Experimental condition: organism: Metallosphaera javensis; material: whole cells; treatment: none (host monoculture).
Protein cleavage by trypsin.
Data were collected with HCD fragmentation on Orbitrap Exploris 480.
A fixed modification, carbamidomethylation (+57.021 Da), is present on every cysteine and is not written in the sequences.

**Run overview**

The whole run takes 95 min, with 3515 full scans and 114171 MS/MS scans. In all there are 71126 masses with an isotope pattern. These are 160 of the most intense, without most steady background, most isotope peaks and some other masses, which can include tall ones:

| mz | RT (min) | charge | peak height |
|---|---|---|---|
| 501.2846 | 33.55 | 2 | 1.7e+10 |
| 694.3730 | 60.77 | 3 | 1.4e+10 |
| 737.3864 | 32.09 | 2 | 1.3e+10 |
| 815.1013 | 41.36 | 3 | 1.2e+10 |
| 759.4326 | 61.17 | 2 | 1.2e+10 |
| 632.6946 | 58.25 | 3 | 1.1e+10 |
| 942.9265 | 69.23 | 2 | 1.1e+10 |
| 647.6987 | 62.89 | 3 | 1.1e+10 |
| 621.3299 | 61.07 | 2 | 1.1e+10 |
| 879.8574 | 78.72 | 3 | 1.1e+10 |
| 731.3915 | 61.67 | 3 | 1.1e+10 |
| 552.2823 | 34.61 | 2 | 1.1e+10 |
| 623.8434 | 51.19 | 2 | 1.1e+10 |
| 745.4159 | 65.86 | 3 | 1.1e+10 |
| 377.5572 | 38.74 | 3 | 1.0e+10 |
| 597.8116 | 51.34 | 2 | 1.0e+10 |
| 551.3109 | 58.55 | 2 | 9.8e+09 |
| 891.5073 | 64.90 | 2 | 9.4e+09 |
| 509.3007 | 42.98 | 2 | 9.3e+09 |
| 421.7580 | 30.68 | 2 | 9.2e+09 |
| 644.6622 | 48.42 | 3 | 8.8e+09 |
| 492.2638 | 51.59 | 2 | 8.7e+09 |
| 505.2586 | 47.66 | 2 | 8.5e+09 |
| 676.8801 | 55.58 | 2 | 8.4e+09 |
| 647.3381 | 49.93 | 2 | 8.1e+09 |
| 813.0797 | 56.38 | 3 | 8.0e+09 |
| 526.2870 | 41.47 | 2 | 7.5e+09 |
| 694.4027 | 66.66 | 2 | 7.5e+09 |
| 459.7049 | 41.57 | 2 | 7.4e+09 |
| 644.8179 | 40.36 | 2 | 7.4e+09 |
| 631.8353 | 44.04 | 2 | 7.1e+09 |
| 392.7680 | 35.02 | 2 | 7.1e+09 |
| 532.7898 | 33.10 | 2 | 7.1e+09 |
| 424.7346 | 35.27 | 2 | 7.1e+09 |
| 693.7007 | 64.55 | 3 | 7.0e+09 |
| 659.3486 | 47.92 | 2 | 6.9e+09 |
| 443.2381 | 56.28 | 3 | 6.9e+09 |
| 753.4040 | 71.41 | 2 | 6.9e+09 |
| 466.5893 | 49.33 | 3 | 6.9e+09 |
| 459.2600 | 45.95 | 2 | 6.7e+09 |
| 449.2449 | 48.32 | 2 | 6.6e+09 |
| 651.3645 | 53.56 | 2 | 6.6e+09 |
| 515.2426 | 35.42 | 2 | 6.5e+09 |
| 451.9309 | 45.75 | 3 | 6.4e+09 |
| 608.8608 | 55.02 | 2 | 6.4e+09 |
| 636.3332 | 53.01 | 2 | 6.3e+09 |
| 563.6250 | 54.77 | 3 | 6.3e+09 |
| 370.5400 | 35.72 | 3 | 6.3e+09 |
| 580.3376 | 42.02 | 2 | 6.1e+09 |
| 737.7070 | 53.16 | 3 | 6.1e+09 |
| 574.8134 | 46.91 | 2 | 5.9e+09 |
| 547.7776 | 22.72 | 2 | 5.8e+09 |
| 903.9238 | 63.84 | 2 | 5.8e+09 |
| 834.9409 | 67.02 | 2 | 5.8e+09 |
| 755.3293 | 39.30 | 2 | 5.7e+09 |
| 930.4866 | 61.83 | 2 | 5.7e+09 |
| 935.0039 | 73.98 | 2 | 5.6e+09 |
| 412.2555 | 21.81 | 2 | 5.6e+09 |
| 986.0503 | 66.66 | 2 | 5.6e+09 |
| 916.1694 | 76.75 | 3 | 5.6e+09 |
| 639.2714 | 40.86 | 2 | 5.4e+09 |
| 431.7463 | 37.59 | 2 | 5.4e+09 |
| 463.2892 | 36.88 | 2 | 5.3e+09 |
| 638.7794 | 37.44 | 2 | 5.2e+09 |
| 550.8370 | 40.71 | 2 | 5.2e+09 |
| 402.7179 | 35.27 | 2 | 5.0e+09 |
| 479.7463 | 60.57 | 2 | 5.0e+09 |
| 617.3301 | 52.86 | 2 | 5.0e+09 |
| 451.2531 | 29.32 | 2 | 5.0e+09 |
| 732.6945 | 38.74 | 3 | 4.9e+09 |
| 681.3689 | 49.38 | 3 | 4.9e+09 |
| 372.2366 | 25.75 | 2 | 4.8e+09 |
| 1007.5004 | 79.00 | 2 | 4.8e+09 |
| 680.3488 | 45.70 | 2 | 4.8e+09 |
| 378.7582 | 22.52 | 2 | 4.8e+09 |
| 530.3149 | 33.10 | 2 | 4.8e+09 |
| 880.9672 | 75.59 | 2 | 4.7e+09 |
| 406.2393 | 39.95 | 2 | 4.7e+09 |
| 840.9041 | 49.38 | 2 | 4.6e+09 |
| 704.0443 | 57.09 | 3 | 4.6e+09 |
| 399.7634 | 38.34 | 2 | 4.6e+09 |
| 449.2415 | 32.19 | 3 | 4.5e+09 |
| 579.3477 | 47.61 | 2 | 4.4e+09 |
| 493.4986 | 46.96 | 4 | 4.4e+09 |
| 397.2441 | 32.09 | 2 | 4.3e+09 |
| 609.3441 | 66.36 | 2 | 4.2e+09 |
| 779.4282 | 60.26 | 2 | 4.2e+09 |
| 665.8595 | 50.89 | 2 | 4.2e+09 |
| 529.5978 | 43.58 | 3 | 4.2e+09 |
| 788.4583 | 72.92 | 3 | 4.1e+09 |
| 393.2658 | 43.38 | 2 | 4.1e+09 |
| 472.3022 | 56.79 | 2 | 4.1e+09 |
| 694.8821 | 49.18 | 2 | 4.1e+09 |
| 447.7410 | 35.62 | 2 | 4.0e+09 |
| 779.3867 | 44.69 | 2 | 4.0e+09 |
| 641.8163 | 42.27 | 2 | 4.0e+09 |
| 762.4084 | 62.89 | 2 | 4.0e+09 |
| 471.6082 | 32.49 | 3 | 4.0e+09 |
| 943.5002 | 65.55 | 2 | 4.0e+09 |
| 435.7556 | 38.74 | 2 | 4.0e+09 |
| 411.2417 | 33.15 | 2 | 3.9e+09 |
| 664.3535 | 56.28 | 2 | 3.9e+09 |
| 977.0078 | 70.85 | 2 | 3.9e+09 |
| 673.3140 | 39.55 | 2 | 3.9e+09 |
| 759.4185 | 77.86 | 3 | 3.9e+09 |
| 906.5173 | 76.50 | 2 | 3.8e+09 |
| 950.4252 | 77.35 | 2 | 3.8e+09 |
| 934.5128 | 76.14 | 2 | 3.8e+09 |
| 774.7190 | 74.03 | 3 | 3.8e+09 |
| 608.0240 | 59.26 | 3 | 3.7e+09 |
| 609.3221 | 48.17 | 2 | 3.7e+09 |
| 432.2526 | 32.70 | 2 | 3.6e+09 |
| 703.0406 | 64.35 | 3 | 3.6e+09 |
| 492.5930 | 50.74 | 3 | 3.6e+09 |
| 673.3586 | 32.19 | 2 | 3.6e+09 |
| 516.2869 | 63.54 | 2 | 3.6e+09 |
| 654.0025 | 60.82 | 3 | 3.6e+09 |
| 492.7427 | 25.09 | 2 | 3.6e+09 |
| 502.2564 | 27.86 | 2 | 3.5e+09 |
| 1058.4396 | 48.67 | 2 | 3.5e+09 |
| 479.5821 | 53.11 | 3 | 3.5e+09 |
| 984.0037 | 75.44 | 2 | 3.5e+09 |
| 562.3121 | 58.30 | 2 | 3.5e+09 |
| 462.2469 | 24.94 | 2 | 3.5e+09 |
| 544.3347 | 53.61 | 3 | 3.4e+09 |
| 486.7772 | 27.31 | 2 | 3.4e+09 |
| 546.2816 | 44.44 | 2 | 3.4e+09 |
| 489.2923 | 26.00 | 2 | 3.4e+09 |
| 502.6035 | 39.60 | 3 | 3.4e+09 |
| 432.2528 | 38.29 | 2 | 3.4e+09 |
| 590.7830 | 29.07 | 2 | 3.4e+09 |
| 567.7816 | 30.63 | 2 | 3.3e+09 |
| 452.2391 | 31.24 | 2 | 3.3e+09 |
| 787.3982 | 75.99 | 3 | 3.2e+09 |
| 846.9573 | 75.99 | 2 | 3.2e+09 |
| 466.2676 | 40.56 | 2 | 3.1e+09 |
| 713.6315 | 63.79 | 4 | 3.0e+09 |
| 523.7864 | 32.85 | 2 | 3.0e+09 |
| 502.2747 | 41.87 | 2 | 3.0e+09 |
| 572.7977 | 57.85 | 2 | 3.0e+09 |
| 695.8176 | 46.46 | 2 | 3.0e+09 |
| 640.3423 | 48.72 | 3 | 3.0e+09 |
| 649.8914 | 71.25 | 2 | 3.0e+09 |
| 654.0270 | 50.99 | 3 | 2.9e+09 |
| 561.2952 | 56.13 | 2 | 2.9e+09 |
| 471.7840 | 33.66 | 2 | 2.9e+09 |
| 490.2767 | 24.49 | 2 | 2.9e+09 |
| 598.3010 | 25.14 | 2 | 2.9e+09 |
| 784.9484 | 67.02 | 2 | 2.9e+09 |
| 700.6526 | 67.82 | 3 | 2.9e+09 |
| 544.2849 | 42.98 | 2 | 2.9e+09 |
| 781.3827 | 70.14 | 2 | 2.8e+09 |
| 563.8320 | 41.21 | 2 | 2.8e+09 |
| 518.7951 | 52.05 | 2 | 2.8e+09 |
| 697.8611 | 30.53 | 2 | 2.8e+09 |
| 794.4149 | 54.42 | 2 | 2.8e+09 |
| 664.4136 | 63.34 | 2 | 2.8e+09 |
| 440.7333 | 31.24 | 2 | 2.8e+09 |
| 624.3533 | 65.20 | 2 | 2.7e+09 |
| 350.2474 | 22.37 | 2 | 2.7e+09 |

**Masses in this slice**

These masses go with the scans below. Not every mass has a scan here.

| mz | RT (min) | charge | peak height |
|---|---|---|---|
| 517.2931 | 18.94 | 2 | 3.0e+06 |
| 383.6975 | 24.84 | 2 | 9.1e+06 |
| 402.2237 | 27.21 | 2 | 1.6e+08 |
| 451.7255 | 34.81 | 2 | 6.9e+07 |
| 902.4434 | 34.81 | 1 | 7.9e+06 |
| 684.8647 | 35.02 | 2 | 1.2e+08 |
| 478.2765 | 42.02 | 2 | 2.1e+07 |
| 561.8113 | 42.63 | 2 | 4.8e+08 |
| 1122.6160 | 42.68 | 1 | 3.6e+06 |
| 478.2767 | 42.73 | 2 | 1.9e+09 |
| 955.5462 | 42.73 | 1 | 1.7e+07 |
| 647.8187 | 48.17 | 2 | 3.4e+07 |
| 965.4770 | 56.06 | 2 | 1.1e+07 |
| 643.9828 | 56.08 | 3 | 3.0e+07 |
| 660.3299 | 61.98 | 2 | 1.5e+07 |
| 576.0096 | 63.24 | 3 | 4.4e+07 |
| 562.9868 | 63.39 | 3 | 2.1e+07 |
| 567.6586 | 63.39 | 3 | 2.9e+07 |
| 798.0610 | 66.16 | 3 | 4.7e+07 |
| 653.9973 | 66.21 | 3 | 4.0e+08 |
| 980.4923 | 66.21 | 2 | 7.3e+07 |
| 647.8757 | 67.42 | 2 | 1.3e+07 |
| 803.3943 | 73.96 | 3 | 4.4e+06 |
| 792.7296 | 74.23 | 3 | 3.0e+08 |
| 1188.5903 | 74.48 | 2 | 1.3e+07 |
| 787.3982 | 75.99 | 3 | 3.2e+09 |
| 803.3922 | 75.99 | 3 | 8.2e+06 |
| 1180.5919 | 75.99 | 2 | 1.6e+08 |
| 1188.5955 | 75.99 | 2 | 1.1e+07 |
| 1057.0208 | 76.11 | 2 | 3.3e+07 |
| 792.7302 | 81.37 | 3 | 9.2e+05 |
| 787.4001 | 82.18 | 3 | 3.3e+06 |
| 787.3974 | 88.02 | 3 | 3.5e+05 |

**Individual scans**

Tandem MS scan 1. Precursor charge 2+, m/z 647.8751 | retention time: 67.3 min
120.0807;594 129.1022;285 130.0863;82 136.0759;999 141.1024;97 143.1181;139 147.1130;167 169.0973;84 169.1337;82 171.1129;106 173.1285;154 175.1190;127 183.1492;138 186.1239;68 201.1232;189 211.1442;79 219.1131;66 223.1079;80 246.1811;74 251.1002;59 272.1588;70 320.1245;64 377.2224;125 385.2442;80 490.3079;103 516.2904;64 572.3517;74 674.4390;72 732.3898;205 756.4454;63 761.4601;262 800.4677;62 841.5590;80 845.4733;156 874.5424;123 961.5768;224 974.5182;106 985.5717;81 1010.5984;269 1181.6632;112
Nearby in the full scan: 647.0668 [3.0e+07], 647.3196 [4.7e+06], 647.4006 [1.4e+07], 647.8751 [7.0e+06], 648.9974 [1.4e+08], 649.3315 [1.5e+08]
Peptide call: LGYSLSAIIMVK
Match confidence: confident
Explained peaks: 129.1022: y1-H2O, 130.0863: y1-NH3, 136.0759: Imm-Y, 143.1181: a2, 147.1130: y1, 171.1129: b2, 173.1285: int(SL-CO), 201.1232: int(SL), 246.1811: y2, 272.1588: int(LSA), 377.2224: y3, 385.2442: int(LSAI), 490.3079: y4, 761.4601: y7, 874.5424: y8, 961.5768: y9, 1181.6632: y11

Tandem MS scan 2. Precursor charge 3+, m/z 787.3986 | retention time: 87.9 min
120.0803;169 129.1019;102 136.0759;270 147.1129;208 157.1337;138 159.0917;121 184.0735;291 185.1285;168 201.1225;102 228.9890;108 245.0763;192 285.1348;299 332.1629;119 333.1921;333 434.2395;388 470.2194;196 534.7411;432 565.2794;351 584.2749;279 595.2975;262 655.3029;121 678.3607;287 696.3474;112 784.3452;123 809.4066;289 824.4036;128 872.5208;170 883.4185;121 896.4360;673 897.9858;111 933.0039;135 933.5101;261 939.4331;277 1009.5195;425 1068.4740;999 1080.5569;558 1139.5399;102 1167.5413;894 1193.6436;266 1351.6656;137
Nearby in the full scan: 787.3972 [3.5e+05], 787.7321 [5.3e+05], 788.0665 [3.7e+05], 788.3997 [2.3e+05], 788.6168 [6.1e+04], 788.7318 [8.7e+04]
Peptide call: FHPNVTQDEVIALSMIMTWK
Match confidence: confident
Explained peaks: 120.0803: Imm-F, 129.1019: y1-H2O, 147.1129: y1, 157.1337: int(IA-CO), 159.0917: Imm-W, 185.1285: int(IA), 201.1225: int(VT), 245.0763: int(DE), 285.1348: b2, 332.1629: int(LSM), 333.1921: y2, 434.2395: y3, 470.2194: b8 2+, 534.7411: b9 2+, 565.2794: y4, 584.2749: b10 2+, 595.2975: b5, 655.3029: int(PNVTQD), 678.3607: y5, 696.3474: b6, 809.4066: y6, 824.4036: b7, 896.4360: y7, 939.4331: b8, 1009.5195: y8, 1068.4740: b9, 1080.5569: y9, 1139.5399: a10, 1167.5413: b10, 1193.6436: y10, 1351.6656: b12

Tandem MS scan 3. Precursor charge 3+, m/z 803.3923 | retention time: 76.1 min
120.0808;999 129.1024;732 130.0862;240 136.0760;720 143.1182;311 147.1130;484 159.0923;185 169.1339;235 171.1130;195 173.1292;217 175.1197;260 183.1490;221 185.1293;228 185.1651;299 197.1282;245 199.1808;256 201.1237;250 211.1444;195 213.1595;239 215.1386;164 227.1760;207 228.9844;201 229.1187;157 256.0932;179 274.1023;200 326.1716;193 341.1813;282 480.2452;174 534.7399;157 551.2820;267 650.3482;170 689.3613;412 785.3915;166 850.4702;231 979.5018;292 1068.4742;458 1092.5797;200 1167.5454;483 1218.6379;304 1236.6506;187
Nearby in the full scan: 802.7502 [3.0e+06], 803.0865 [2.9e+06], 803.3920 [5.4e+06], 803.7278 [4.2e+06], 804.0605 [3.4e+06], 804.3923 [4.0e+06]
Peptide call: no confident match

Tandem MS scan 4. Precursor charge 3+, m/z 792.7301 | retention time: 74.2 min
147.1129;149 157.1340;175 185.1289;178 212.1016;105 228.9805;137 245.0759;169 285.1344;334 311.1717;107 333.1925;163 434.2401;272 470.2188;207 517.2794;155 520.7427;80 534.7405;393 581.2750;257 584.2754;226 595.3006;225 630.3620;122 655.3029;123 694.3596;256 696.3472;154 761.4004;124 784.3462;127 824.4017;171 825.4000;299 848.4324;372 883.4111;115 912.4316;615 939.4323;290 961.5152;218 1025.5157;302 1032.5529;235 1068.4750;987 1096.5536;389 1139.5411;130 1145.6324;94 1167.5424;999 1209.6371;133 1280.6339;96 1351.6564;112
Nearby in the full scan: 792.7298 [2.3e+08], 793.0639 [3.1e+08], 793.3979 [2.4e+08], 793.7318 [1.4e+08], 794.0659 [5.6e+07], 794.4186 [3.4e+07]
Against scan 2, this peptide measures about 15.99 Da heavier. The peaks in common include that scan's b9, b9 2+, b10, b10 2+, b12, y1, y2 and y3. Moved by the same mass: that scan's y4 to 581.2750, y5 to 694.3596, y6 to 825.4000, y7 to 912.4316, y8 to 1025.5157.
Peptide call: FHPNVTQDEVIALSMIM(+15.99)TWK
Match confidence: confident
Explained peaks: 147.1129: y1, 157.1340: int(IA-CO), 185.1289: int(IA), 212.1016: int(PN), 245.0759: int(DE), 285.1344: b2, 311.1717: int(PNV), 333.1925: y2, 434.2401: y3, 470.2188: b8 2+, 517.2794: y4-CH4SO, 534.7405: b9 2+, 581.2750: y4, 584.2754: b10 2+, 595.3006: b5, 630.3620: y5-CH4SO, 655.3029: int(PNVTQD), 694.3596: y5, 696.3472: b6, 761.4004: y6-CH4SO, 824.4017: b7, 825.4000: y6, 848.4324: y7-CH4SO, 912.4316: y7, 939.4323: b8, 961.5152: y8-CH4SO, 1025.5157: y8, 1032.5529: y9-CH4SO, 1068.4750: b9, 1096.5536: y9, 1139.5411: a10, 1145.6324: y10-CH4SO, 1167.5424: b10, 1209.6371: y10, 1280.6339: b11, 1351.6564: b12

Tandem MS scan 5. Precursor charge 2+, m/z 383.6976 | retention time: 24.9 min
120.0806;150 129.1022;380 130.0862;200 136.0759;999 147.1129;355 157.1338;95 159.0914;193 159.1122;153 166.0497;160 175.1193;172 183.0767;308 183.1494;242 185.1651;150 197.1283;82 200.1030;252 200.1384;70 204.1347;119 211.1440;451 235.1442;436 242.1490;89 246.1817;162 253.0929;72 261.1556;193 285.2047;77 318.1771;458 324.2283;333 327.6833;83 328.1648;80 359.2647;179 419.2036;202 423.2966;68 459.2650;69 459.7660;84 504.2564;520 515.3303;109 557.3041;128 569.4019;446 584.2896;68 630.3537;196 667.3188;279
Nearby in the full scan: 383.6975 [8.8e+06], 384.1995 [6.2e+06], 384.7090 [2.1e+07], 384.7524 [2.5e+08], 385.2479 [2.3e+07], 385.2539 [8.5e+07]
Peptide call: VYWGGGK
Match confidence: confident
Explained peaks: 129.1022: y1-H2O, 130.0862: y1-NH3, 136.0759: Imm-Y, 147.1129: y1, 159.0914: Imm-W, 204.1347: y2, 235.1442: a2, 261.1556: y3, 318.1771: y4, 504.2564: y5, 667.3188: y6

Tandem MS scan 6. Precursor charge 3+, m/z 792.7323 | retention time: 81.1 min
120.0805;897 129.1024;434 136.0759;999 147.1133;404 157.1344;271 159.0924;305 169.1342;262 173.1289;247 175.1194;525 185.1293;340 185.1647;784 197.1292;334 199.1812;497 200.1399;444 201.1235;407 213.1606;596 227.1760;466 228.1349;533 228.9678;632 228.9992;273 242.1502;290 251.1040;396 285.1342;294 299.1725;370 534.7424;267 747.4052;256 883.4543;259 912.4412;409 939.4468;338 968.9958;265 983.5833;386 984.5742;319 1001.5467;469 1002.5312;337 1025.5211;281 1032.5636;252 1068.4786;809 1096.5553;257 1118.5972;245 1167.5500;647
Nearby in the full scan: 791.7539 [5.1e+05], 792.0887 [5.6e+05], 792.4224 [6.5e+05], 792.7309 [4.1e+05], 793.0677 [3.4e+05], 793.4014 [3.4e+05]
Same precursor as scan 4, but 7 min later. The peaks in common include that scan's b2, b9, b9 2+, b10, y1, y7, y8 and y9.
Peptide call: FHPNVTQDEVIALSMIM(+15.99)TWK
Match confidence: tentative
Alternative assignments: FHPNVTQDEVIALSM(+15.99)IMTWK (doubtful)
Explained peaks (best match): 120.0805: Imm-F, 129.1024: y1-H2O, 147.1133: y1, 159.0924: Imm-W, 285.1342: b2, 534.7424: b9 2+, 912.4412: y7, 1025.5211: y8, 1032.5636: y9-CH4SO, 1068.4786: b9, 1096.5553: y9, 1167.5500: b10

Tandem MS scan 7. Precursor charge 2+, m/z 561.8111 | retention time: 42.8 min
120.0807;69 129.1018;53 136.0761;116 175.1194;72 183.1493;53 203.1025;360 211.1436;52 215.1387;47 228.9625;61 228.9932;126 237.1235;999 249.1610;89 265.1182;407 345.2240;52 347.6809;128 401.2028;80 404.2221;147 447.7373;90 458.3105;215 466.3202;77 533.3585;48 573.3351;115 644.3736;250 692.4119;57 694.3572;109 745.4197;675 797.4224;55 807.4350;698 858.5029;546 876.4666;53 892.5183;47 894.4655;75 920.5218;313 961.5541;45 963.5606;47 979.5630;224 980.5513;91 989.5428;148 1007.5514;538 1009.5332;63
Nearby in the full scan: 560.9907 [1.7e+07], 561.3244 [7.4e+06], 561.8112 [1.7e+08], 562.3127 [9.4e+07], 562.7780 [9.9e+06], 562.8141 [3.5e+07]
Peptide call: TYITADIVAR
Match confidence: confident
Explained peaks: 136.0761: Imm-Y, 175.1194: y1, 215.1387: int(IT), 237.1235: a2, 265.1182: b2, 345.2240: y3, 401.2028: int(ITAD), 458.3105: y4, 573.3351: y5, 644.3736: y6, 745.4197: y7, 858.5029: y8

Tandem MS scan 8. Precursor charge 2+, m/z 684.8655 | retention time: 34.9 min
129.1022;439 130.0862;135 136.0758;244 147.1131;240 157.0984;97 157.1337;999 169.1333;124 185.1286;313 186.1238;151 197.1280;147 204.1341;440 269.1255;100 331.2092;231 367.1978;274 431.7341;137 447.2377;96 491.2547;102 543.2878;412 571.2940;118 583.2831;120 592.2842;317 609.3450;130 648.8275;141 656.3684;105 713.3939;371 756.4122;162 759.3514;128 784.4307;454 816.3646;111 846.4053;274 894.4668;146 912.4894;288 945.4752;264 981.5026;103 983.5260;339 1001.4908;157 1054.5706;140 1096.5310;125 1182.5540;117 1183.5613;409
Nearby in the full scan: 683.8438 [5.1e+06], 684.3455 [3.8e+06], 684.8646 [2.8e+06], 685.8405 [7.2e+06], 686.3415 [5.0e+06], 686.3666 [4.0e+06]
Peptide call: VGGTAAQAGIPDVGR
Match confidence: confident
Explained peaks: 129.1022: a2, 157.0984: b2, 186.1238: a3, 331.2092: y3, 543.2878: y5, 656.3684: y6, 713.3939: y7, 784.4307: y8, 912.4894: y9, 983.5260: y10, 1054.5706: y11

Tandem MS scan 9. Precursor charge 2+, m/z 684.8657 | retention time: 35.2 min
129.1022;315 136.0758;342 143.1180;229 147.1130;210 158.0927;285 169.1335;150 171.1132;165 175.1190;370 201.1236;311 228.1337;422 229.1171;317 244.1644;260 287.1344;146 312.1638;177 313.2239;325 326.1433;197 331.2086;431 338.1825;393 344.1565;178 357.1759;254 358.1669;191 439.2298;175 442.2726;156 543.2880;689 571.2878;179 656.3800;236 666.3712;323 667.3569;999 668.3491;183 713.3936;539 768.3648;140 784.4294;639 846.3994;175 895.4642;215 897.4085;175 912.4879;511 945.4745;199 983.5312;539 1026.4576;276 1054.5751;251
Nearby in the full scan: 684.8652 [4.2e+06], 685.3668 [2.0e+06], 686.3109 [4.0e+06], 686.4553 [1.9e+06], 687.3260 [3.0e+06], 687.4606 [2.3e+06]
The same precursor as scan 8 and at about the same time. Shared peaks include that scan's y3, y5, y7, y8, y9 and y10.
Peptide call: VGGTAAQAGIPDVGR
Match confidence: confident
Explained peaks: 129.1022: a2, 143.1180: int(GI-CO), 158.0927: y1-NH3, 171.1132: int(GI), 175.1190: y1, 287.1344: int(GGTA), 331.2086: y3, 439.2298: b6-H2O, 543.2880: y5, 713.3936: y7, 784.4294: y8, 895.4642: y9-NH3, 912.4879: y9, 983.5312: y10

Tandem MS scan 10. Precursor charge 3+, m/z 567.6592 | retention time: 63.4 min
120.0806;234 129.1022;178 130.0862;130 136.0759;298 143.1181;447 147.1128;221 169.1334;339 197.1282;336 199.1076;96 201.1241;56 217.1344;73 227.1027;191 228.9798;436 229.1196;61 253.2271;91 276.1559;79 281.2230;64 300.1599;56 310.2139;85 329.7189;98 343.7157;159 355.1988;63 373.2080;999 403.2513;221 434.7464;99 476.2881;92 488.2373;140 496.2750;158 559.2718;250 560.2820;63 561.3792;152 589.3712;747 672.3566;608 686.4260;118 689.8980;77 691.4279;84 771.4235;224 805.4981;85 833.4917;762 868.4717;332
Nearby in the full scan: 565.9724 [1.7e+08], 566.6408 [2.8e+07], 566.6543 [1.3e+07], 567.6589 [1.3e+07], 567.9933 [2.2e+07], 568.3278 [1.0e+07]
Peptide call: YGLK(+14.02)IPFPVIADPEK
Match confidence: fairly confident
Explained peaks: 120.0806: Imm-F, 129.1022: y1-H2O, 130.0862: y1-NH3, 136.0759: Imm-Y, 147.1128: y1, 169.1334: int(PV-CO), 197.1282: int(PV), 199.1076: int(PE-CO), 227.1027: int(PE), 276.1559: y2, 310.2139: int(PVI), 343.7157: b6 2+, 355.1988: y3-H2O, 373.2080: y3, 434.7464: y8 2+, 476.2881: b4, 488.2373: y4, 496.2750: int(PVIAD), 559.2718: y5, 561.3792: a5, 589.3712: b5, 672.3566: y6, 686.4260: b6, 771.4235: y7, 805.4981: a7, 833.4917: b7, 868.4717: y8

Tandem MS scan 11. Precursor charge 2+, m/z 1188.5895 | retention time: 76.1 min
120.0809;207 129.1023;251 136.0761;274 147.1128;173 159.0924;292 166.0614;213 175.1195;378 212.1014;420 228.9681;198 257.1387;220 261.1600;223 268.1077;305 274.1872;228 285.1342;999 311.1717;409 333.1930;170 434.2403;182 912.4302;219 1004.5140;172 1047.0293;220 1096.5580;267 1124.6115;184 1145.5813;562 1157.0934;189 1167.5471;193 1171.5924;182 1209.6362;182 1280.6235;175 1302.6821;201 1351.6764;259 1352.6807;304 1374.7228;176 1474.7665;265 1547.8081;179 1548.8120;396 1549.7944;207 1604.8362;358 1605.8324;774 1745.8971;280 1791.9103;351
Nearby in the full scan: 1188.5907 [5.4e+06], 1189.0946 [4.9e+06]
Peptide call: FHPNVTQDEVIALSMIM(+15.99)TWK
Match confidence: tentative
Alternative assignments: FHPNVTQDEVIALSM(+15.99)IMTWK (tentative)
Explained peaks (best match): 120.0809: Imm-F, 129.1023: y1-H2O, 147.1128: y1, 159.0924: Imm-W, 257.1387: a2, 285.1342: b2, 311.1717: int(PNV), 333.1930: y2, 434.2403: y3, 912.4302: y7, 1096.5580: y9, 1167.5471: b10, 1209.6362: y10, 1280.6235: b11, 1351.6764: b12, 1352.6807: b12 iso1

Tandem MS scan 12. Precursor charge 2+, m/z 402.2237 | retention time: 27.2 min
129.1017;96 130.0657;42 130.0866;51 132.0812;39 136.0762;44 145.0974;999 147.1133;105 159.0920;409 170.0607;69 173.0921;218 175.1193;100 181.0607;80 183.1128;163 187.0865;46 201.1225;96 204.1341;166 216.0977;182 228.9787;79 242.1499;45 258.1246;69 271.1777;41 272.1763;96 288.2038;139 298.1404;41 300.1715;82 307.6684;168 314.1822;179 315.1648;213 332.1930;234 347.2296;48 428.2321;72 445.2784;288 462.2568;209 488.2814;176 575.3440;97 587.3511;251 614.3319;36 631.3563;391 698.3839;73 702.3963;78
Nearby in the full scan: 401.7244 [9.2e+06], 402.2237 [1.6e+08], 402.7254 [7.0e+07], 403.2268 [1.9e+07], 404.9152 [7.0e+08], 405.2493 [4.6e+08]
Peptide call: TAWLQGK
Match confidence: confident
Explained peaks: 129.1017: y1-H2O, 130.0866: y1-NH3, 145.0974: a2, 147.1133: y1, 159.0920: Imm-W, 173.0921: b2, 204.1341: y2, 242.1499: int(LQ), 258.1246: int(AW), 272.1763: int(WL-CO), 300.1715: int(WL), 307.6684: y5-NH3 2+, 314.1822: y3-H2O, 315.1648: y3-NH3, 332.1930: y3, 428.2321: int(WLQ), 445.2784: y4, 614.3319: y5-NH3, 631.3563: y5, 702.3963: y6

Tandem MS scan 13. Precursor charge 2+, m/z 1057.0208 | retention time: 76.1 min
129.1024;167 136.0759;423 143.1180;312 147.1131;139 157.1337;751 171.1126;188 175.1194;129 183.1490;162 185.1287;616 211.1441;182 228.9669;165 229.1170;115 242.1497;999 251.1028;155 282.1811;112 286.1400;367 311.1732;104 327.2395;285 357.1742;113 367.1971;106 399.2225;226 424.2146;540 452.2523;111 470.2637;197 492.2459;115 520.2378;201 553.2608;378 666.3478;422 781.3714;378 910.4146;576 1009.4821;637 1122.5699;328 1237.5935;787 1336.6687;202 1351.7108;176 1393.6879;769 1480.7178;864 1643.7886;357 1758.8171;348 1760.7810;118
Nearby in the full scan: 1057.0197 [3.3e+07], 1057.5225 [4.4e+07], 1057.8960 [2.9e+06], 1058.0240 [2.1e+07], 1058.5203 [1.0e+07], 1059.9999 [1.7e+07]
Peptide call: ALGLDYSGVDIVEDLEGGYK
Match confidence: confident
Explained peaks: 129.1024: y1-H2O, 136.0759: Imm-Y, 143.1180: int(LG-CO), 147.1131: y1, 157.1337: a2, 171.1126: int(LG), 185.1287: b2, 229.1170: int(LD), 242.1497: b3, 251.1028: int(YS), 286.1400: int(GLD), 357.1742: int(LEGG), 367.1971: y3, 399.2225: int(LGLD), 424.2146: y4, 452.2523: b5-H2O, 470.2637: b5, 553.2608: y5, 666.3478: y6, 781.3714: y7, 910.4146: y8, 1009.4821: y9, 1122.5699: y10, 1237.5935: y11, 1336.6687: y12, 1393.6879: y13, 1480.7178: y14, 1643.7886: y15, 1758.8171: y16

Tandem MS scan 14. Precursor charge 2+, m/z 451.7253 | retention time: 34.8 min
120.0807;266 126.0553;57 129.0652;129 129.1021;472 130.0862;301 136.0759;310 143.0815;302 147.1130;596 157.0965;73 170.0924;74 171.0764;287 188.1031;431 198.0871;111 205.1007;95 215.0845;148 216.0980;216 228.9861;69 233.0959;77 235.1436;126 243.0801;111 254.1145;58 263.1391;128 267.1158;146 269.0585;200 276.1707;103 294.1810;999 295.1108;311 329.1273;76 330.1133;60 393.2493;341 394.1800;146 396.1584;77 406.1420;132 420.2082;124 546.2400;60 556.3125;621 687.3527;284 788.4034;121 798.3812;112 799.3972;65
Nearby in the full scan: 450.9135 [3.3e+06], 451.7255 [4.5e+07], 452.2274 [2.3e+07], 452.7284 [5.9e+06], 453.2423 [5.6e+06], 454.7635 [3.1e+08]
Peptide call: NTMYVFK
Match confidence: confident
Explained peaks: 120.0807: Imm-F, 129.1021: y1-H2O, 130.0862: y1-NH3, 136.0759: Imm-Y, 147.1130: y1, 188.1031: a2, 198.0871: b2-H2O, 205.1007: int(TM-CO), 215.0845: int(TM-H2O), 216.0980: b2, 233.0959: int(TM), 235.1436: int(YV-CO), 263.1391: int(YV), 267.1158: int(MY-CO), 276.1707: y2-H2O, 294.1810: y2, 295.1108: int(MY), 329.1273: b3-H2O, 330.1133: b3-NH3, 393.2493: y3, 394.1800: int(MYV), 396.1584: int(TMY), 556.3125: y4, 687.3527: y5, 788.4034: y6

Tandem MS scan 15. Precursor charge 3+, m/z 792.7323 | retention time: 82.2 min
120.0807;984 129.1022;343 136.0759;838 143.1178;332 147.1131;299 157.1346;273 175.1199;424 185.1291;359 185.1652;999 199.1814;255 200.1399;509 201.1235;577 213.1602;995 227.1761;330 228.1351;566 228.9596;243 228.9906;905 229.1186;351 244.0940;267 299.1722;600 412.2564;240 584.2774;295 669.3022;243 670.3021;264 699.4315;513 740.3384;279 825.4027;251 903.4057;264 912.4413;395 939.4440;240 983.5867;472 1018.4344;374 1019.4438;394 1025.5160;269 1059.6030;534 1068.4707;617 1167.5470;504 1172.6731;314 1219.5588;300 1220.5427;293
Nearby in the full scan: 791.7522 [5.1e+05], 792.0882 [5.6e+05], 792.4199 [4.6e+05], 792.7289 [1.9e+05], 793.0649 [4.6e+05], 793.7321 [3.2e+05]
The same precursor as scan 4, but 8 min later. Recurring here: scan 4's b8, b9, b10, b10 2+, y1, y6, y7 and y8.
Peptide call: FHPNVTQDEVIALSMIM(+15.99)TWK
Match confidence: leaning
Alternative assignments: FHPNVTQDEVIALSM(+15.99)IMTWK (doubtful)
Explained peaks (best match): 120.0807: Imm-F, 129.1022: y1-H2O, 147.1131: y1, 584.2774: b10 2+, 825.4027: y6, 912.4413: y7, 939.4440: b8, 1025.5160: y8, 1068.4707: b9, 1167.5470: b10

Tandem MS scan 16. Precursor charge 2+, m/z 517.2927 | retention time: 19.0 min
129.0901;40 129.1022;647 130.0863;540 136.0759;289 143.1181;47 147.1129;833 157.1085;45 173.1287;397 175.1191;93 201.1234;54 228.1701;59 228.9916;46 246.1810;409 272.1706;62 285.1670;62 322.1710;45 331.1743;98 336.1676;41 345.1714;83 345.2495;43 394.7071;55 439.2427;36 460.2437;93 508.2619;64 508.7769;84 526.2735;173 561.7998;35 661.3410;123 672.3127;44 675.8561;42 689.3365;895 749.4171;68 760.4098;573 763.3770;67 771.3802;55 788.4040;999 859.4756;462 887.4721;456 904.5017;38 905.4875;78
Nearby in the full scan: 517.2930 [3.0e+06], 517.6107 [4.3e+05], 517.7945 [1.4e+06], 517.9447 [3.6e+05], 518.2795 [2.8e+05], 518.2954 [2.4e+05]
Peptide call: RQPGSYVVK
Match confidence: confident
Explained peaks: 129.1022: y1-H2O, 130.0863: y1-NH3, 136.0759: Imm-Y, 147.1129: y1, 228.1701: y2-H2O, 246.1810: y2, 285.1670: b2, 336.1676: b6-H2O 2+, 345.1714: b6 2+, 345.2495: y3, 394.7071: b7 2+, 439.2427: b4, 508.2619: b5-H2O, 508.7769: parent-NH3 2+, 526.2735: b5, 661.3410: a6, 672.3127: b6-NH3, 689.3365: b6, 749.4171: y7, 760.4098: a7, 771.3802: b7-NH3, 788.4040: b7, 859.4756: a8, 887.4721: b8

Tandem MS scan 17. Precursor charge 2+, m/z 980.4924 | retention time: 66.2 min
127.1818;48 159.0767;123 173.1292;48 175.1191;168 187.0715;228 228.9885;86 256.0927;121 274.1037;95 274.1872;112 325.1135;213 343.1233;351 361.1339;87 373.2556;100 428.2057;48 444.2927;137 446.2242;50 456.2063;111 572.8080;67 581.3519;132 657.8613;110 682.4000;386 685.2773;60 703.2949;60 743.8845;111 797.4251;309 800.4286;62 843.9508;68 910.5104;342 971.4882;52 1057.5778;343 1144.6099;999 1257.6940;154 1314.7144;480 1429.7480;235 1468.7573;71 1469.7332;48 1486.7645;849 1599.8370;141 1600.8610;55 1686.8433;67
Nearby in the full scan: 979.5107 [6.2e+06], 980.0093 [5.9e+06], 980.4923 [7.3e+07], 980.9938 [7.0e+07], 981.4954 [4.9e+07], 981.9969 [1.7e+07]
Peptide call: DASSLGDGLSFLDTHAVVR
Match confidence: confident
Explained peaks: 159.0767: a2, 175.1191: y1, 187.0715: b2, 256.0927: b3-H2O, 274.1037: b3, 274.1872: y2, 343.1233: b4-H2O, 361.1339: b4, 373.2556: y3, 444.2927: y4, 456.2063: b5-H2O, 572.8080: y10 2+, 581.3519: y5, 657.8613: y12 2+, 682.4000: y6, 685.2773: b8-H2O, 703.2949: b8, 743.8845: y14 2+, 797.4251: y7, 800.4286: y15 2+, 843.9508: y16 2+, 910.5104: y8, 971.4882: parent-H2O 2+, 1057.5778: y9, 1144.6099: y10, 1257.6940: y11, 1314.7144: y12, 1429.7480: y13, 1468.7573: y14-H2O, 1469.7332: y14-NH3, 1486.7645: y14, 1599.8370: y15

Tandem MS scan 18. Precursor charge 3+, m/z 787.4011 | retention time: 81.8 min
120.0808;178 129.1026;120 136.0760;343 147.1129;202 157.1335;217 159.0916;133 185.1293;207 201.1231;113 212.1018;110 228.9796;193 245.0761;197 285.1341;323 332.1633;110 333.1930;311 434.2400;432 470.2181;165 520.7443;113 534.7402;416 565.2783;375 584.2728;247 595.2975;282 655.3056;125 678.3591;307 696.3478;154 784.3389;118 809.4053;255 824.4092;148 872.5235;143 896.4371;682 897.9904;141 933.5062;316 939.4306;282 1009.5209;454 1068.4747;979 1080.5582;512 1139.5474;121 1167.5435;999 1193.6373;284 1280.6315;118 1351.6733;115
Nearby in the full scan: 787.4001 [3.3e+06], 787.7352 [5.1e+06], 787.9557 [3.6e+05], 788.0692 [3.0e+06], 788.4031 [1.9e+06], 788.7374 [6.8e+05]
The same precursor as scan 2, but 6 min earlier. Shared peaks include that scan's y3, y4, y5, y6, y7, y8, y9 and y10.
Peptide call: FHPNVTQDEVIALSMIMTWK
Match confidence: confident
Explained peaks: 120.0808: Imm-F, 129.1026: y1-H2O, 147.1129: y1, 157.1335: int(IA-CO), 159.0916: Imm-W, 185.1293: int(IA), 201.1231: int(VT), 212.1018: int(PN), 245.0761: int(DE), 285.1341: b2, 332.1633: int(LSM), 333.1930: y2, 434.2400: y3, 470.2181: b8 2+, 534.7402: b9 2+, 565.2783: y4, 584.2728: b10 2+, 595.2975: b5, 655.3056: int(PNVTQD), 678.3591: y5, 696.3478: b6, 809.4053: y6, 824.4092: b7, 896.4371: y7, 939.4306: b8, 1009.5209: y8, 1068.4747: b9, 1080.5582: y9, 1139.5474: a10, 1167.5435: b10, 1193.6373: y10, 1280.6315: b11, 1351.6733: b12

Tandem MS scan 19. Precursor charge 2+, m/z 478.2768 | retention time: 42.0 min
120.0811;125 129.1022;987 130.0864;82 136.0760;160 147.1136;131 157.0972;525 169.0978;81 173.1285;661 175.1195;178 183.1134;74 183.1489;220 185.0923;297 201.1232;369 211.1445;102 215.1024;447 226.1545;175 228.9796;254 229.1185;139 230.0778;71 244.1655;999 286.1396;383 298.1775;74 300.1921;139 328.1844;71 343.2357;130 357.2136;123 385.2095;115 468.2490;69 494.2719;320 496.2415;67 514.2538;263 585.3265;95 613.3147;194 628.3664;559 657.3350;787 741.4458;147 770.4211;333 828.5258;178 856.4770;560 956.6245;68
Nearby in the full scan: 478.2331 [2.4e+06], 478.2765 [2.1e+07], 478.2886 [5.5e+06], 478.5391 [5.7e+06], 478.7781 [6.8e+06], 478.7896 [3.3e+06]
Peptide call: VDLGVEVPK
Match confidence: confident
Explained peaks: 129.1022: y1-H2O, 130.0864: y1-NH3, 147.1136: y1, 215.1024: b2, 226.1545: y2-H2O, 244.1655: y2, 286.1396: int(DLG), 300.1921: a3, 328.1844: b3, 343.2357: y3, 357.2136: a4, 385.2095: b4, 585.3265: a6, 613.3147: b6, 628.3664: y6, 741.4458: y7, 856.4770: y8

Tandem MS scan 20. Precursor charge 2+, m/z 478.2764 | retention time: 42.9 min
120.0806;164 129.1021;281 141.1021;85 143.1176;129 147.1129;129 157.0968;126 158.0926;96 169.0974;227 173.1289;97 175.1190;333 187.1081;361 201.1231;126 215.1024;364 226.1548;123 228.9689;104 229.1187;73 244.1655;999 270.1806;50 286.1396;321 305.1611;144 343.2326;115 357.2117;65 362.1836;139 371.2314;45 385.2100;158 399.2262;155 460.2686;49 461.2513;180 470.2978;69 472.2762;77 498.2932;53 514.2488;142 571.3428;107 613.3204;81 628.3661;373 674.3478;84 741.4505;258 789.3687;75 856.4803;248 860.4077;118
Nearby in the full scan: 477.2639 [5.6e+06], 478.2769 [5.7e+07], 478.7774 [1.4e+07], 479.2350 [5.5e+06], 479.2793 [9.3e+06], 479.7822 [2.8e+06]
The same precursor as scan 19. Recurring here: that scan's b4, b6, y1, y2, y3, y6, y7 and y8.
Peptide call: VDLGVEVPK
Match confidence: confident
Explained peaks: 129.1021: y1-H2O, 147.1129: y1, 157.0968: int(GV), 187.1081: a2, 201.1231: int(DL-CO), 215.1024: b2, 226.1548: y2-H2O, 229.1187: int(DL), 244.1655: y2, 270.1806: int(LGV), 286.1396: int(DLG), 343.2326: y3, 357.2117: a4, 371.2314: y7 2+, 385.2100: b4, 399.2262: int(LGVE), 472.2762: y4, 571.3428: y5, 613.3204: b6, 628.3661: y6, 741.4505: y7, 856.4803: y8

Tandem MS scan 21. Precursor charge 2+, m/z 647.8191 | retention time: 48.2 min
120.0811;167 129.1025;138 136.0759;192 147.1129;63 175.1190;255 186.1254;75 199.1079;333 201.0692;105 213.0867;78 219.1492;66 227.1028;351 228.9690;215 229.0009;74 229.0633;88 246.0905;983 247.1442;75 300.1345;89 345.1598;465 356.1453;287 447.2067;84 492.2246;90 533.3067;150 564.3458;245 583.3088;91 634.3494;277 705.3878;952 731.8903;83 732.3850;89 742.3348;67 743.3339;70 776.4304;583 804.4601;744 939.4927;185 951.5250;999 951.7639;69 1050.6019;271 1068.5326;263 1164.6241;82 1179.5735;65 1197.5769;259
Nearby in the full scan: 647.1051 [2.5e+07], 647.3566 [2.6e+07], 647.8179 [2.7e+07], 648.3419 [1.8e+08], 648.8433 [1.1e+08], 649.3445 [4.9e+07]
Peptide call: PEEYPDYLIR
Match confidence: confident
Explained peaks: 136.0759: Imm-Y, 175.1190: y1, 199.1079: a2, 227.1028: b2, 356.1453: b3, 564.3458: y4, 776.4304: y6, 939.4927: y7, 1068.5326: y8, 1179.5735: y9-H2O, 1197.5769: y9

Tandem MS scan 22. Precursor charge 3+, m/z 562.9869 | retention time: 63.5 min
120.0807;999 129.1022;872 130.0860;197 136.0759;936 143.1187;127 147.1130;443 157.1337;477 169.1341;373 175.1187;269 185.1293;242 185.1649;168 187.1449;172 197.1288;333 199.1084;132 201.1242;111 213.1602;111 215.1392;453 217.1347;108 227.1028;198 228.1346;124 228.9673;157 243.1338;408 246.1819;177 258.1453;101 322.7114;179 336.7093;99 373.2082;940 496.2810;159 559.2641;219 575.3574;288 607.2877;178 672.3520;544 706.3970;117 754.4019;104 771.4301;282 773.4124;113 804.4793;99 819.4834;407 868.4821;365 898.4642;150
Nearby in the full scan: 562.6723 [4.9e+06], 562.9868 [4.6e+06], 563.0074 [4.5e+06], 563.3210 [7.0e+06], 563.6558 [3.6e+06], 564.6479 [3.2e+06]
Compared with scan 10, the neutral mass is about 14.02 Da lighter. Recurring here: scan 10's y1, y3, y5, y6, y7 and y8. Moved by the same mass, divided by the ion's charge: scan 10's b5 to 575.3574, b6 2+ to 336.7093, b7 to 819.4834.
Peptide call: YGLKIPFPVIADPEK
Match confidence: confident
Explained peaks: 120.0807: Imm-F, 129.1022: y1-H2O, 130.0860: y1-NH3, 136.0759: Imm-Y, 147.1130: y1, 157.1337: int(IA-CO), 169.1341: int(PV-CO), 185.1293: int(IA), 185.1649: int(VI-CO), 197.1288: int(PV), 199.1084: int(PE-CO), 213.1602: int(VI), 227.1028: int(PE), 258.1453: y2-H2O, 336.7093: b6 2+, 373.2082: y3, 496.2810: int(PVIAD), 559.2641: y5, 575.3574: b5, 672.3520: y6, 706.3970: b13 2+, 754.4019: y7-NH3, 771.4301: y7, 819.4834: b7, 868.4821: y8

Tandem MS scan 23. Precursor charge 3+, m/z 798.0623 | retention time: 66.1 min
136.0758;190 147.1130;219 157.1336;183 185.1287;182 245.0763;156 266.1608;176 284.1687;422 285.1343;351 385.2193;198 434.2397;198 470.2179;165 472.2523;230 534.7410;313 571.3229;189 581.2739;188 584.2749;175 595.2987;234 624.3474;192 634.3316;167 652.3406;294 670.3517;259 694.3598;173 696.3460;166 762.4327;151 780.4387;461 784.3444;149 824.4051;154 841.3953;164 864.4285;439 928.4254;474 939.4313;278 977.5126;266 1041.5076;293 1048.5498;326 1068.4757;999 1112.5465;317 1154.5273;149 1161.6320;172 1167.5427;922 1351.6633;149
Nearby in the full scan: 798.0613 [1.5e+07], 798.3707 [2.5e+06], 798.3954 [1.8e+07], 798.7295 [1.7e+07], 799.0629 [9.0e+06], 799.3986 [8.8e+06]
Relative to scan 4, this peptide measures about 16.00 Da heavier. Recurring here: that scan's b9 2+, b10, b10 2+, b12, y1, y3, y4 and y5. Shifted by that mass: that scan's y6 to 841.3953, y7 to 928.4254, y8 to 1041.5076, y9 to 1112.5465.
Peptide call: FHPNVTQDEVIALSM(+15.99)IM(+15.99)TWK
Match confidence: confident
Explained peaks: 147.1130: y1, 157.1336: int(IA-CO), 185.1287: int(IA), 245.0763: int(DE), 285.1343: b2, 434.2397: y3, 470.2179: b8 2+, 534.7410: b9 2+, 581.2739: y4, 584.2749: b10 2+, 595.2987: b5, 694.3598: y5, 696.3460: b6, 824.4051: b7, 841.3953: y6, 864.4285: y7-CH4SO, 928.4254: y7, 939.4313: b8, 977.5126: y8-CH4SO, 1041.5076: y8, 1048.5498: y9-CH4SO, 1068.4757: b9, 1112.5465: y9, 1161.6320: y10-CH4SO, 1167.5427: b10, 1351.6633: b12

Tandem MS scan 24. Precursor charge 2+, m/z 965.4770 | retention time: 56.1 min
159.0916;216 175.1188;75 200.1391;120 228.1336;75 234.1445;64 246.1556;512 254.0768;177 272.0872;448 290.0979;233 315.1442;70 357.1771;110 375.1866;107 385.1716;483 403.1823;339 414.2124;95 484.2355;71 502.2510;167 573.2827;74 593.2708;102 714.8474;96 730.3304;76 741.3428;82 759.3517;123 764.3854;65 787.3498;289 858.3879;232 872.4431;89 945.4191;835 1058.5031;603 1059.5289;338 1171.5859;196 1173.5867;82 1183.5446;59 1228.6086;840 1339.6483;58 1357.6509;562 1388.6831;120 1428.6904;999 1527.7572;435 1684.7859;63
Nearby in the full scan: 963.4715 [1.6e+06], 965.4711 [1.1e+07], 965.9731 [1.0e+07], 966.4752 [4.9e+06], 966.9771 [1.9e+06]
Peptide call: DSSIVAEGLISAGHTMDAR
Match confidence: fairly confident
Explained peaks: 175.1188: y1, 246.1556: y2, 272.0872: b3-H2O, 290.0979: b3, 357.1771: int(VAEG), 375.1866: a4, 385.1716: b4-H2O, 403.1823: b4, 484.2355: b5-H2O, 502.2510: b5, 573.2827: b6, 593.2708: y5, 714.8474: y14 2+, 730.3304: y6, 741.3428: b8-H2O, 759.3517: b8, 764.3854: y15 2+, 787.3498: y7, 858.3879: y8, 872.4431: b9, 945.4191: y9, 1058.5031: y10, 1171.5859: y11, 1228.6086: y12, 1339.6483: y13-H2O, 1357.6509: y13, 1428.6904: y14, 1527.7572: y15, 1684.7859: b17

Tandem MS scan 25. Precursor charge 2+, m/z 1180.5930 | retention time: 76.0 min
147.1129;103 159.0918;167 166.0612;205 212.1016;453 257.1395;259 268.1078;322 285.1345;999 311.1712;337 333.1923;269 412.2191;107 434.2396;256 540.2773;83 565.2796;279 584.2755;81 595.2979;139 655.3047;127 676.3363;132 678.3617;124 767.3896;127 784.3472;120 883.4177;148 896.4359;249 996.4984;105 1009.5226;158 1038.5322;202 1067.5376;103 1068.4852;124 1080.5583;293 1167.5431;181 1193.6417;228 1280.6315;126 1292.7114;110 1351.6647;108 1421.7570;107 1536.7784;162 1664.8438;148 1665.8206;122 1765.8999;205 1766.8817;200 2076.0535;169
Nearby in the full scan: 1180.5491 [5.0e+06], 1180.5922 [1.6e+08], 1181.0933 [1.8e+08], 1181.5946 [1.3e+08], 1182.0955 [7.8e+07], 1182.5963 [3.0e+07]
Same neutral mass as scan 2, at another charge, but 12 min earlier. Recurring here: scan 2's y2, y3, y4, y5, y7, y8, y9 and y10.
Peptide call: FHPNVTQDEVIALSMIMTWK
Match confidence: confident
Explained peaks: 147.1129: y1, 159.0918: Imm-W, 212.1016: int(PN), 257.1395: a2, 285.1345: b2, 311.1712: int(PNV), 333.1923: y2, 412.2191: int(PNVT), 434.2396: y3, 540.2773: int(PNVTQ), 565.2796: y4, 584.2755: b10 2+, 595.2979: b5, 655.3047: int(PNVTQD), 676.3363: b12 2+, 678.3617: y5, 767.3896: b14-H2O 2+, 896.4359: y7, 1009.5226: y8, 1038.5322: y18 2+, 1080.5583: y9, 1167.5431: b10, 1193.6417: y10, 1280.6315: b11, 1292.7114: y11, 1351.6647: b12, 1421.7570: y12, 1536.7784: y13, 1664.8438: y14, 1765.8999: y15, 2076.0535: y18

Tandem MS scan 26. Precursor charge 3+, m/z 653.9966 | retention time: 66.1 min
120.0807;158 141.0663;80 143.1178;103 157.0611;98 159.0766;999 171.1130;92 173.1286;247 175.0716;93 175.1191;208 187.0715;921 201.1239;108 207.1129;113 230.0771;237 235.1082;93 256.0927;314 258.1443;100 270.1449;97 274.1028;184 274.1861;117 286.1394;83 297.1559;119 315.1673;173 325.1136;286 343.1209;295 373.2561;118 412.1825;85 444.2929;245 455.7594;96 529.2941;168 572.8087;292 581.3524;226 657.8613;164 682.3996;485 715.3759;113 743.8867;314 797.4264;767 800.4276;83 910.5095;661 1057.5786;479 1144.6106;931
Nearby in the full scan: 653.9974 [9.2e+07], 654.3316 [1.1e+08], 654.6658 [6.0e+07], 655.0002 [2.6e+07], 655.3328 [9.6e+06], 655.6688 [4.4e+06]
The same neutral mass as scan 17, at another charge and at about the same time. Shared peaks include that scan's y7, y8, y9, y10, y10 2+, y12 2+, y14 2+ and y15 2+.
Peptide call: DASSLGDGLSFLDTHAVVR
Match confidence: confident
Explained peaks: 120.0807: Imm-F, 143.1178: int(LG-CO), 157.0611: int(SS-H2O), 159.0766: a2, 171.1130: int(LG), 173.1286: int(SL-CO), 175.0716: int(SS), 175.1191: y1, 187.0715: b2, 201.1239: int(SL), 207.1129: int(SF-CO), 230.0771: int(GDG), 235.1082: int(SF), 256.0927: b3-H2O, 258.1443: int(SLG), 274.1028: b3, 274.1861: y2, 286.1394: int(LGD), 343.1209: b4-H2O, 373.2561: y3, 444.2929: y4, 455.7594: y8 2+, 529.2941: y9 2+, 572.8087: y10 2+, 581.3524: y5, 657.8613: y12 2+, 682.3996: y6, 715.3759: y13 2+, 743.8867: y14 2+, 797.4264: y7, 800.4276: y15 2+, 910.5095: y8, 1057.5786: y9, 1144.6106: y10

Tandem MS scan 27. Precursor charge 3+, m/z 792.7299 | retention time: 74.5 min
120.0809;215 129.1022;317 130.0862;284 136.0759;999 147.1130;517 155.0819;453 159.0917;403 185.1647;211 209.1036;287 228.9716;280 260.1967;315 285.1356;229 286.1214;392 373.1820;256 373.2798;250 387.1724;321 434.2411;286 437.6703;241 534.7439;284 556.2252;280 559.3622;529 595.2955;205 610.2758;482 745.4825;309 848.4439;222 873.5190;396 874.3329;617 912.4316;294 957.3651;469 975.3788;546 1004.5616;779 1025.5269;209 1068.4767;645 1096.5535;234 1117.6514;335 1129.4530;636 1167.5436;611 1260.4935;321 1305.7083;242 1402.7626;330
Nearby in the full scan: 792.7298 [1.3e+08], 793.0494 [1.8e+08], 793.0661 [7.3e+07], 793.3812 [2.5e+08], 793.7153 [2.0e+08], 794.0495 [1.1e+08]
The same precursor as scan 4 and at about the same time. Shared peaks include that scan's b9, b9 2+, b10, y1, y3, y7, y8 and y9.
Peptide call: FHPNVTQDEVIALSMIM(+15.99)TWK
Match confidence: tentative
Alternative assignments: FHPNVTQDEVIALSM(+15.99)IMTWK (tentative)
Explained peaks (best match): 120.0809: Imm-F, 129.1022: y1-H2O, 130.0862: y1-NH3, 147.1130: y1, 159.0917: Imm-W, 285.1356: b2, 434.2411: y3, 534.7439: b9 2+, 595.2955: b5, 912.4316: y7, 1025.5269: y8, 1068.4767: b9, 1096.5535: y9, 1167.5436: b10

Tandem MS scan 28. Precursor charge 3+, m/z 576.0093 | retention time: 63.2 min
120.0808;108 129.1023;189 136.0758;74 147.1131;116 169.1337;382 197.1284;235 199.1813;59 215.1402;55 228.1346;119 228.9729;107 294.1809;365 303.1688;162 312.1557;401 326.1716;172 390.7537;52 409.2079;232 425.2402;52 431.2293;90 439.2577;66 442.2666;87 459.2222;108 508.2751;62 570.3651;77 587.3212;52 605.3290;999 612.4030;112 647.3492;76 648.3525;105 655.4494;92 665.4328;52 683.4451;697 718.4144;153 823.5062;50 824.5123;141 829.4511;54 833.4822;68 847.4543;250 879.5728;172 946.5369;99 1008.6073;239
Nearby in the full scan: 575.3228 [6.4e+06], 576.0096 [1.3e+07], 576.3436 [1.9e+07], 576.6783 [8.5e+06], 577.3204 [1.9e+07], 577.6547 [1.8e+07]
Peptide call: KLLLSGAPVEIPVDFK
Match confidence: confident
Explained peaks: 120.0808: Imm-F, 129.1023: y1-H2O, 147.1131: y1, 169.1337: b3-H2O 2+, 197.1284: int(PV), 294.1809: y2, 303.1688: y5 2+, 312.1557: int(PVD), 326.1716: int(PVE), 390.7537: b8 2+, 409.2079: y3, 425.2402: int(IPVD), 439.2577: int(PVEI), 459.2222: int(PVDF), 508.2751: y4, 587.3212: y5-H2O, 605.3290: y5, 612.4030: b6, 655.4494: a7, 665.4328: b7-H2O, 683.4451: b7, 718.4144: y6, 829.4511: y7-H2O, 847.4543: y7, 879.5728: b9, 1008.6073: b10

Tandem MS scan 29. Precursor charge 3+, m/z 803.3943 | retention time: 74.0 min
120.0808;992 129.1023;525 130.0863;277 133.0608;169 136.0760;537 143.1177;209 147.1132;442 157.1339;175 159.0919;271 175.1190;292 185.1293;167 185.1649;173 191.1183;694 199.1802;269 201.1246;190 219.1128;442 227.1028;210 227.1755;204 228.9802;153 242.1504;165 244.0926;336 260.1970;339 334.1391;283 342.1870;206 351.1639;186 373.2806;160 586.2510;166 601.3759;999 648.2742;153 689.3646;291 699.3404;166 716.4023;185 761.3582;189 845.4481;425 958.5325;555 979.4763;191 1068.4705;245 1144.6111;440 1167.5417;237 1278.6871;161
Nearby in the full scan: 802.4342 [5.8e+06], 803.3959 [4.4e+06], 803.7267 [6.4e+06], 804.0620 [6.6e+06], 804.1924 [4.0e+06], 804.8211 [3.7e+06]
Peptide call: unassigned

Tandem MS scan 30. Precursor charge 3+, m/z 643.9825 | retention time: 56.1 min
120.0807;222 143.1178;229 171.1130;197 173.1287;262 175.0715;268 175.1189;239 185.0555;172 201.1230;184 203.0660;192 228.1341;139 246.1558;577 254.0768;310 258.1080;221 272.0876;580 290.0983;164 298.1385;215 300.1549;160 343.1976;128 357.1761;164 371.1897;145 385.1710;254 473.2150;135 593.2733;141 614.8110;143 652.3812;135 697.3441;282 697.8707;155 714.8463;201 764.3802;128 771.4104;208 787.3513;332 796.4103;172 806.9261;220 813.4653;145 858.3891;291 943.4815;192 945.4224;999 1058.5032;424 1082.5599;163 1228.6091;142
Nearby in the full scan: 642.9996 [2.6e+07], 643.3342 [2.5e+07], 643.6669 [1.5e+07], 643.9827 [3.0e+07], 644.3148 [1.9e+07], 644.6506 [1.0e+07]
Same neutral mass as scan 24, in a different charge state and at about the same time. Recurring here: that scan's y5, y7, y8, y9, y10, y12, y14 2+ and y15 2+.
Peptide call: DSSIVAEGLISAGHTMDAR
Match confidence: confident
Explained peaks: 143.1178: int(VA-CO), 171.1130: int(VA), 173.1287: int(SI-CO), 175.0715: a2, 175.1189: y1, 185.0555: b2-H2O, 201.1230: int(SI), 203.0660: b2, 246.1558: y2, 258.1080: int(AEG), 272.0876: b3-H2O, 290.0983: b3, 300.1549: int(VAE), 357.1761: int(VAEG), 371.1897: int(AEGL), 385.1710: b4-H2O, 473.2150: y9 2+, 593.2733: y5, 614.8110: y12 2+, 714.8463: y14 2+, 764.3802: y15 2+, 787.3513: y7, 858.3891: y8, 945.4224: y9, 1058.5032: y10, 1228.6091: y12

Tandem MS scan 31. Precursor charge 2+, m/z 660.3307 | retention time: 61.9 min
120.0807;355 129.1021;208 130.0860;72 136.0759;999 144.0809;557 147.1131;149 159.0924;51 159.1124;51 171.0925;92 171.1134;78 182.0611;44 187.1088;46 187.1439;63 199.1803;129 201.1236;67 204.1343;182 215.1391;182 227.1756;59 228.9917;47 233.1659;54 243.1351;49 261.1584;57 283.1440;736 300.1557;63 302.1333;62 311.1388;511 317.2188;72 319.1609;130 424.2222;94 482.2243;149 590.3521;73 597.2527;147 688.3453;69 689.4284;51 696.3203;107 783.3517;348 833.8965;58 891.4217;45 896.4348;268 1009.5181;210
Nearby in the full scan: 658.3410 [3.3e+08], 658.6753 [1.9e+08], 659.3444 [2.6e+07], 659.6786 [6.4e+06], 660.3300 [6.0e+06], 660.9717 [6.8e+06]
Peptide call: YFLLSVDYDGK
Match confidence: confident
Explained peaks: 120.0807: Imm-F, 129.1021: y1-H2O, 130.0860: y1-NH3, 136.0759: Imm-Y, 147.1131: y1, 187.1088: y2-NH3, 199.1803: int(LL-CO), 201.1236: int(LS), 204.1343: y2, 227.1756: int(LL), 233.1659: int(FL-CO), 261.1584: int(FL), 283.1440: a2, 302.1333: y3-NH3, 311.1388: b2, 319.1609: y3, 424.2222: b3, 482.2243: y4, 597.2527: y5, 696.3203: y6, 783.3517: y7, 896.4348: y8, 1009.5181: y9

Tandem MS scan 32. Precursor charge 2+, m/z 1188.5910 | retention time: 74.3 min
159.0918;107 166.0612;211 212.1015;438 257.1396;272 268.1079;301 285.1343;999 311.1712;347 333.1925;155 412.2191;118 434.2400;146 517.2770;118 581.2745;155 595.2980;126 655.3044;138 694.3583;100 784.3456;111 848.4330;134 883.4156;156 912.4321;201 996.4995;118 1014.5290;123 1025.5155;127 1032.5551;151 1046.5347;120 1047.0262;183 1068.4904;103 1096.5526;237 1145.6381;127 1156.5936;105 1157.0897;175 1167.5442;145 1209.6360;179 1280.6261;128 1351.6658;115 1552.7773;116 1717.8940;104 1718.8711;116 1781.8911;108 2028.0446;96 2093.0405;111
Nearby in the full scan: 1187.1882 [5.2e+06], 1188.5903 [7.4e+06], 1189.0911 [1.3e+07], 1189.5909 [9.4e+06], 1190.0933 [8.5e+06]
Same neutral mass as scan 4, at another charge and at about the same time. The peaks in common include scan 4's y2, y3, y4, y5, y7, y8, y9 and y10.
Peptide call: FHPNVTQDEVIALSMIM(+15.99)TWK
Match confidence: confident
Explained peaks: 159.0918: Imm-W, 212.1015: int(PN), 257.1396: a2, 285.1343: b2, 311.1712: int(PNV), 333.1925: y2, 412.2191: int(PNVT), 434.2400: y3, 517.2770: y4-CH4SO, 581.2745: y4, 595.2980: b5, 655.3044: int(PNVTQD), 694.3583: y5, 848.4330: y7-CH4SO, 912.4321: y7, 1014.5290: y18-CH4SO 2+, 1025.5155: y8, 1032.5551: y9-CH4SO, 1046.5347: y18 2+, 1096.5526: y9, 1145.6381: y10-CH4SO, 1156.5936: parent-CH4SO 2+, 1157.0897: parent-CH4SO 2+ iso1, 1167.5442: b10, 1209.6360: y10, 1280.6261: b11, 1351.6658: b12, 1552.7773: y13, 1717.8940: y15-CH4SO, 1781.8911: y15, 2028.0446: y18-CH4SO

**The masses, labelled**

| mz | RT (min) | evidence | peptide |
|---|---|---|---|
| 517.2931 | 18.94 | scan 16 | RQPGSYVVK |
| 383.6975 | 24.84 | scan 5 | VYWGGGK |
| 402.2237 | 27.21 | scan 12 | TAWLQGK |
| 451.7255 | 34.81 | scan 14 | NTMYVFK |
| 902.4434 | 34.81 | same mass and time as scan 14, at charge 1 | NTMYVFK |
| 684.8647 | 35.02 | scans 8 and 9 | VGGTAAQAGIPDVGR |
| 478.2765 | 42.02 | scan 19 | VDLGVEVPK |
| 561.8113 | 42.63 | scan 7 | TYITADIVAR |
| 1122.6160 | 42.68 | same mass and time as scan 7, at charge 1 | TYITADIVAR |
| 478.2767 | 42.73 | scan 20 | VDLGVEVPK |
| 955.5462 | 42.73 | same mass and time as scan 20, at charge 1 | VDLGVEVPK |
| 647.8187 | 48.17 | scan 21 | PEEYPDYLIR |
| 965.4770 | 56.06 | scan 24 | DSSIVAEGLISAGHTMDAR |
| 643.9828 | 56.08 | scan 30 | DSSIVAEGLISAGHTMDAR |
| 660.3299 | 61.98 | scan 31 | YFLLSVDYDGK |
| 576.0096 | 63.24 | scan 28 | KLLLSGAPVEIPVDFK |
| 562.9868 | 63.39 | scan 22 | YGLKIPFPVIADPEK |
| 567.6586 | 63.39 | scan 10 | YGLK(+14.02)IPFPVIADPEK |
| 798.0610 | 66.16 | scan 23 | FHPNVTQDEVIALSM(+15.99)IM(+15.99)TWK |
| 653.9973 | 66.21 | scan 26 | DASSLGDGLSFLDTHAVVR |
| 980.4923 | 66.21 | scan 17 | DASSLGDGLSFLDTHAVVR |
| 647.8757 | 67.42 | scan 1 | LGYSLSAIIMVK |
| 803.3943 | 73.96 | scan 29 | not assigned |
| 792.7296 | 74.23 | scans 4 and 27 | FHPNVTQDEVIALSMIM(+15.99)TWK |
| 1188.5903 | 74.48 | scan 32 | FHPNVTQDEVIALSMIM(+15.99)TWK |
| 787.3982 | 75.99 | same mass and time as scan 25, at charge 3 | FHPNVTQDEVIALSMIMTWK |
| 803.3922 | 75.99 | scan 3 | not assigned |
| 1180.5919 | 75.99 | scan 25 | FHPNVTQDEVIALSMIMTWK |
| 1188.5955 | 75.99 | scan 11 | FHPNVTQDEVIALSMIM(+15.99)TWK (site uncertain) |
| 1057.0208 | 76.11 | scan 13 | ALGLDYSGVDIVEDLEGGYK |
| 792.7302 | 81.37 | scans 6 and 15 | FHPNVTQDEVIALSMIM(+15.99)TWK (site uncertain) |
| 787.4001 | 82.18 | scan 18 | FHPNVTQDEVIALSMIMTWK |
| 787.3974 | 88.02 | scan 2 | FHPNVTQDEVIALSMIMTWK |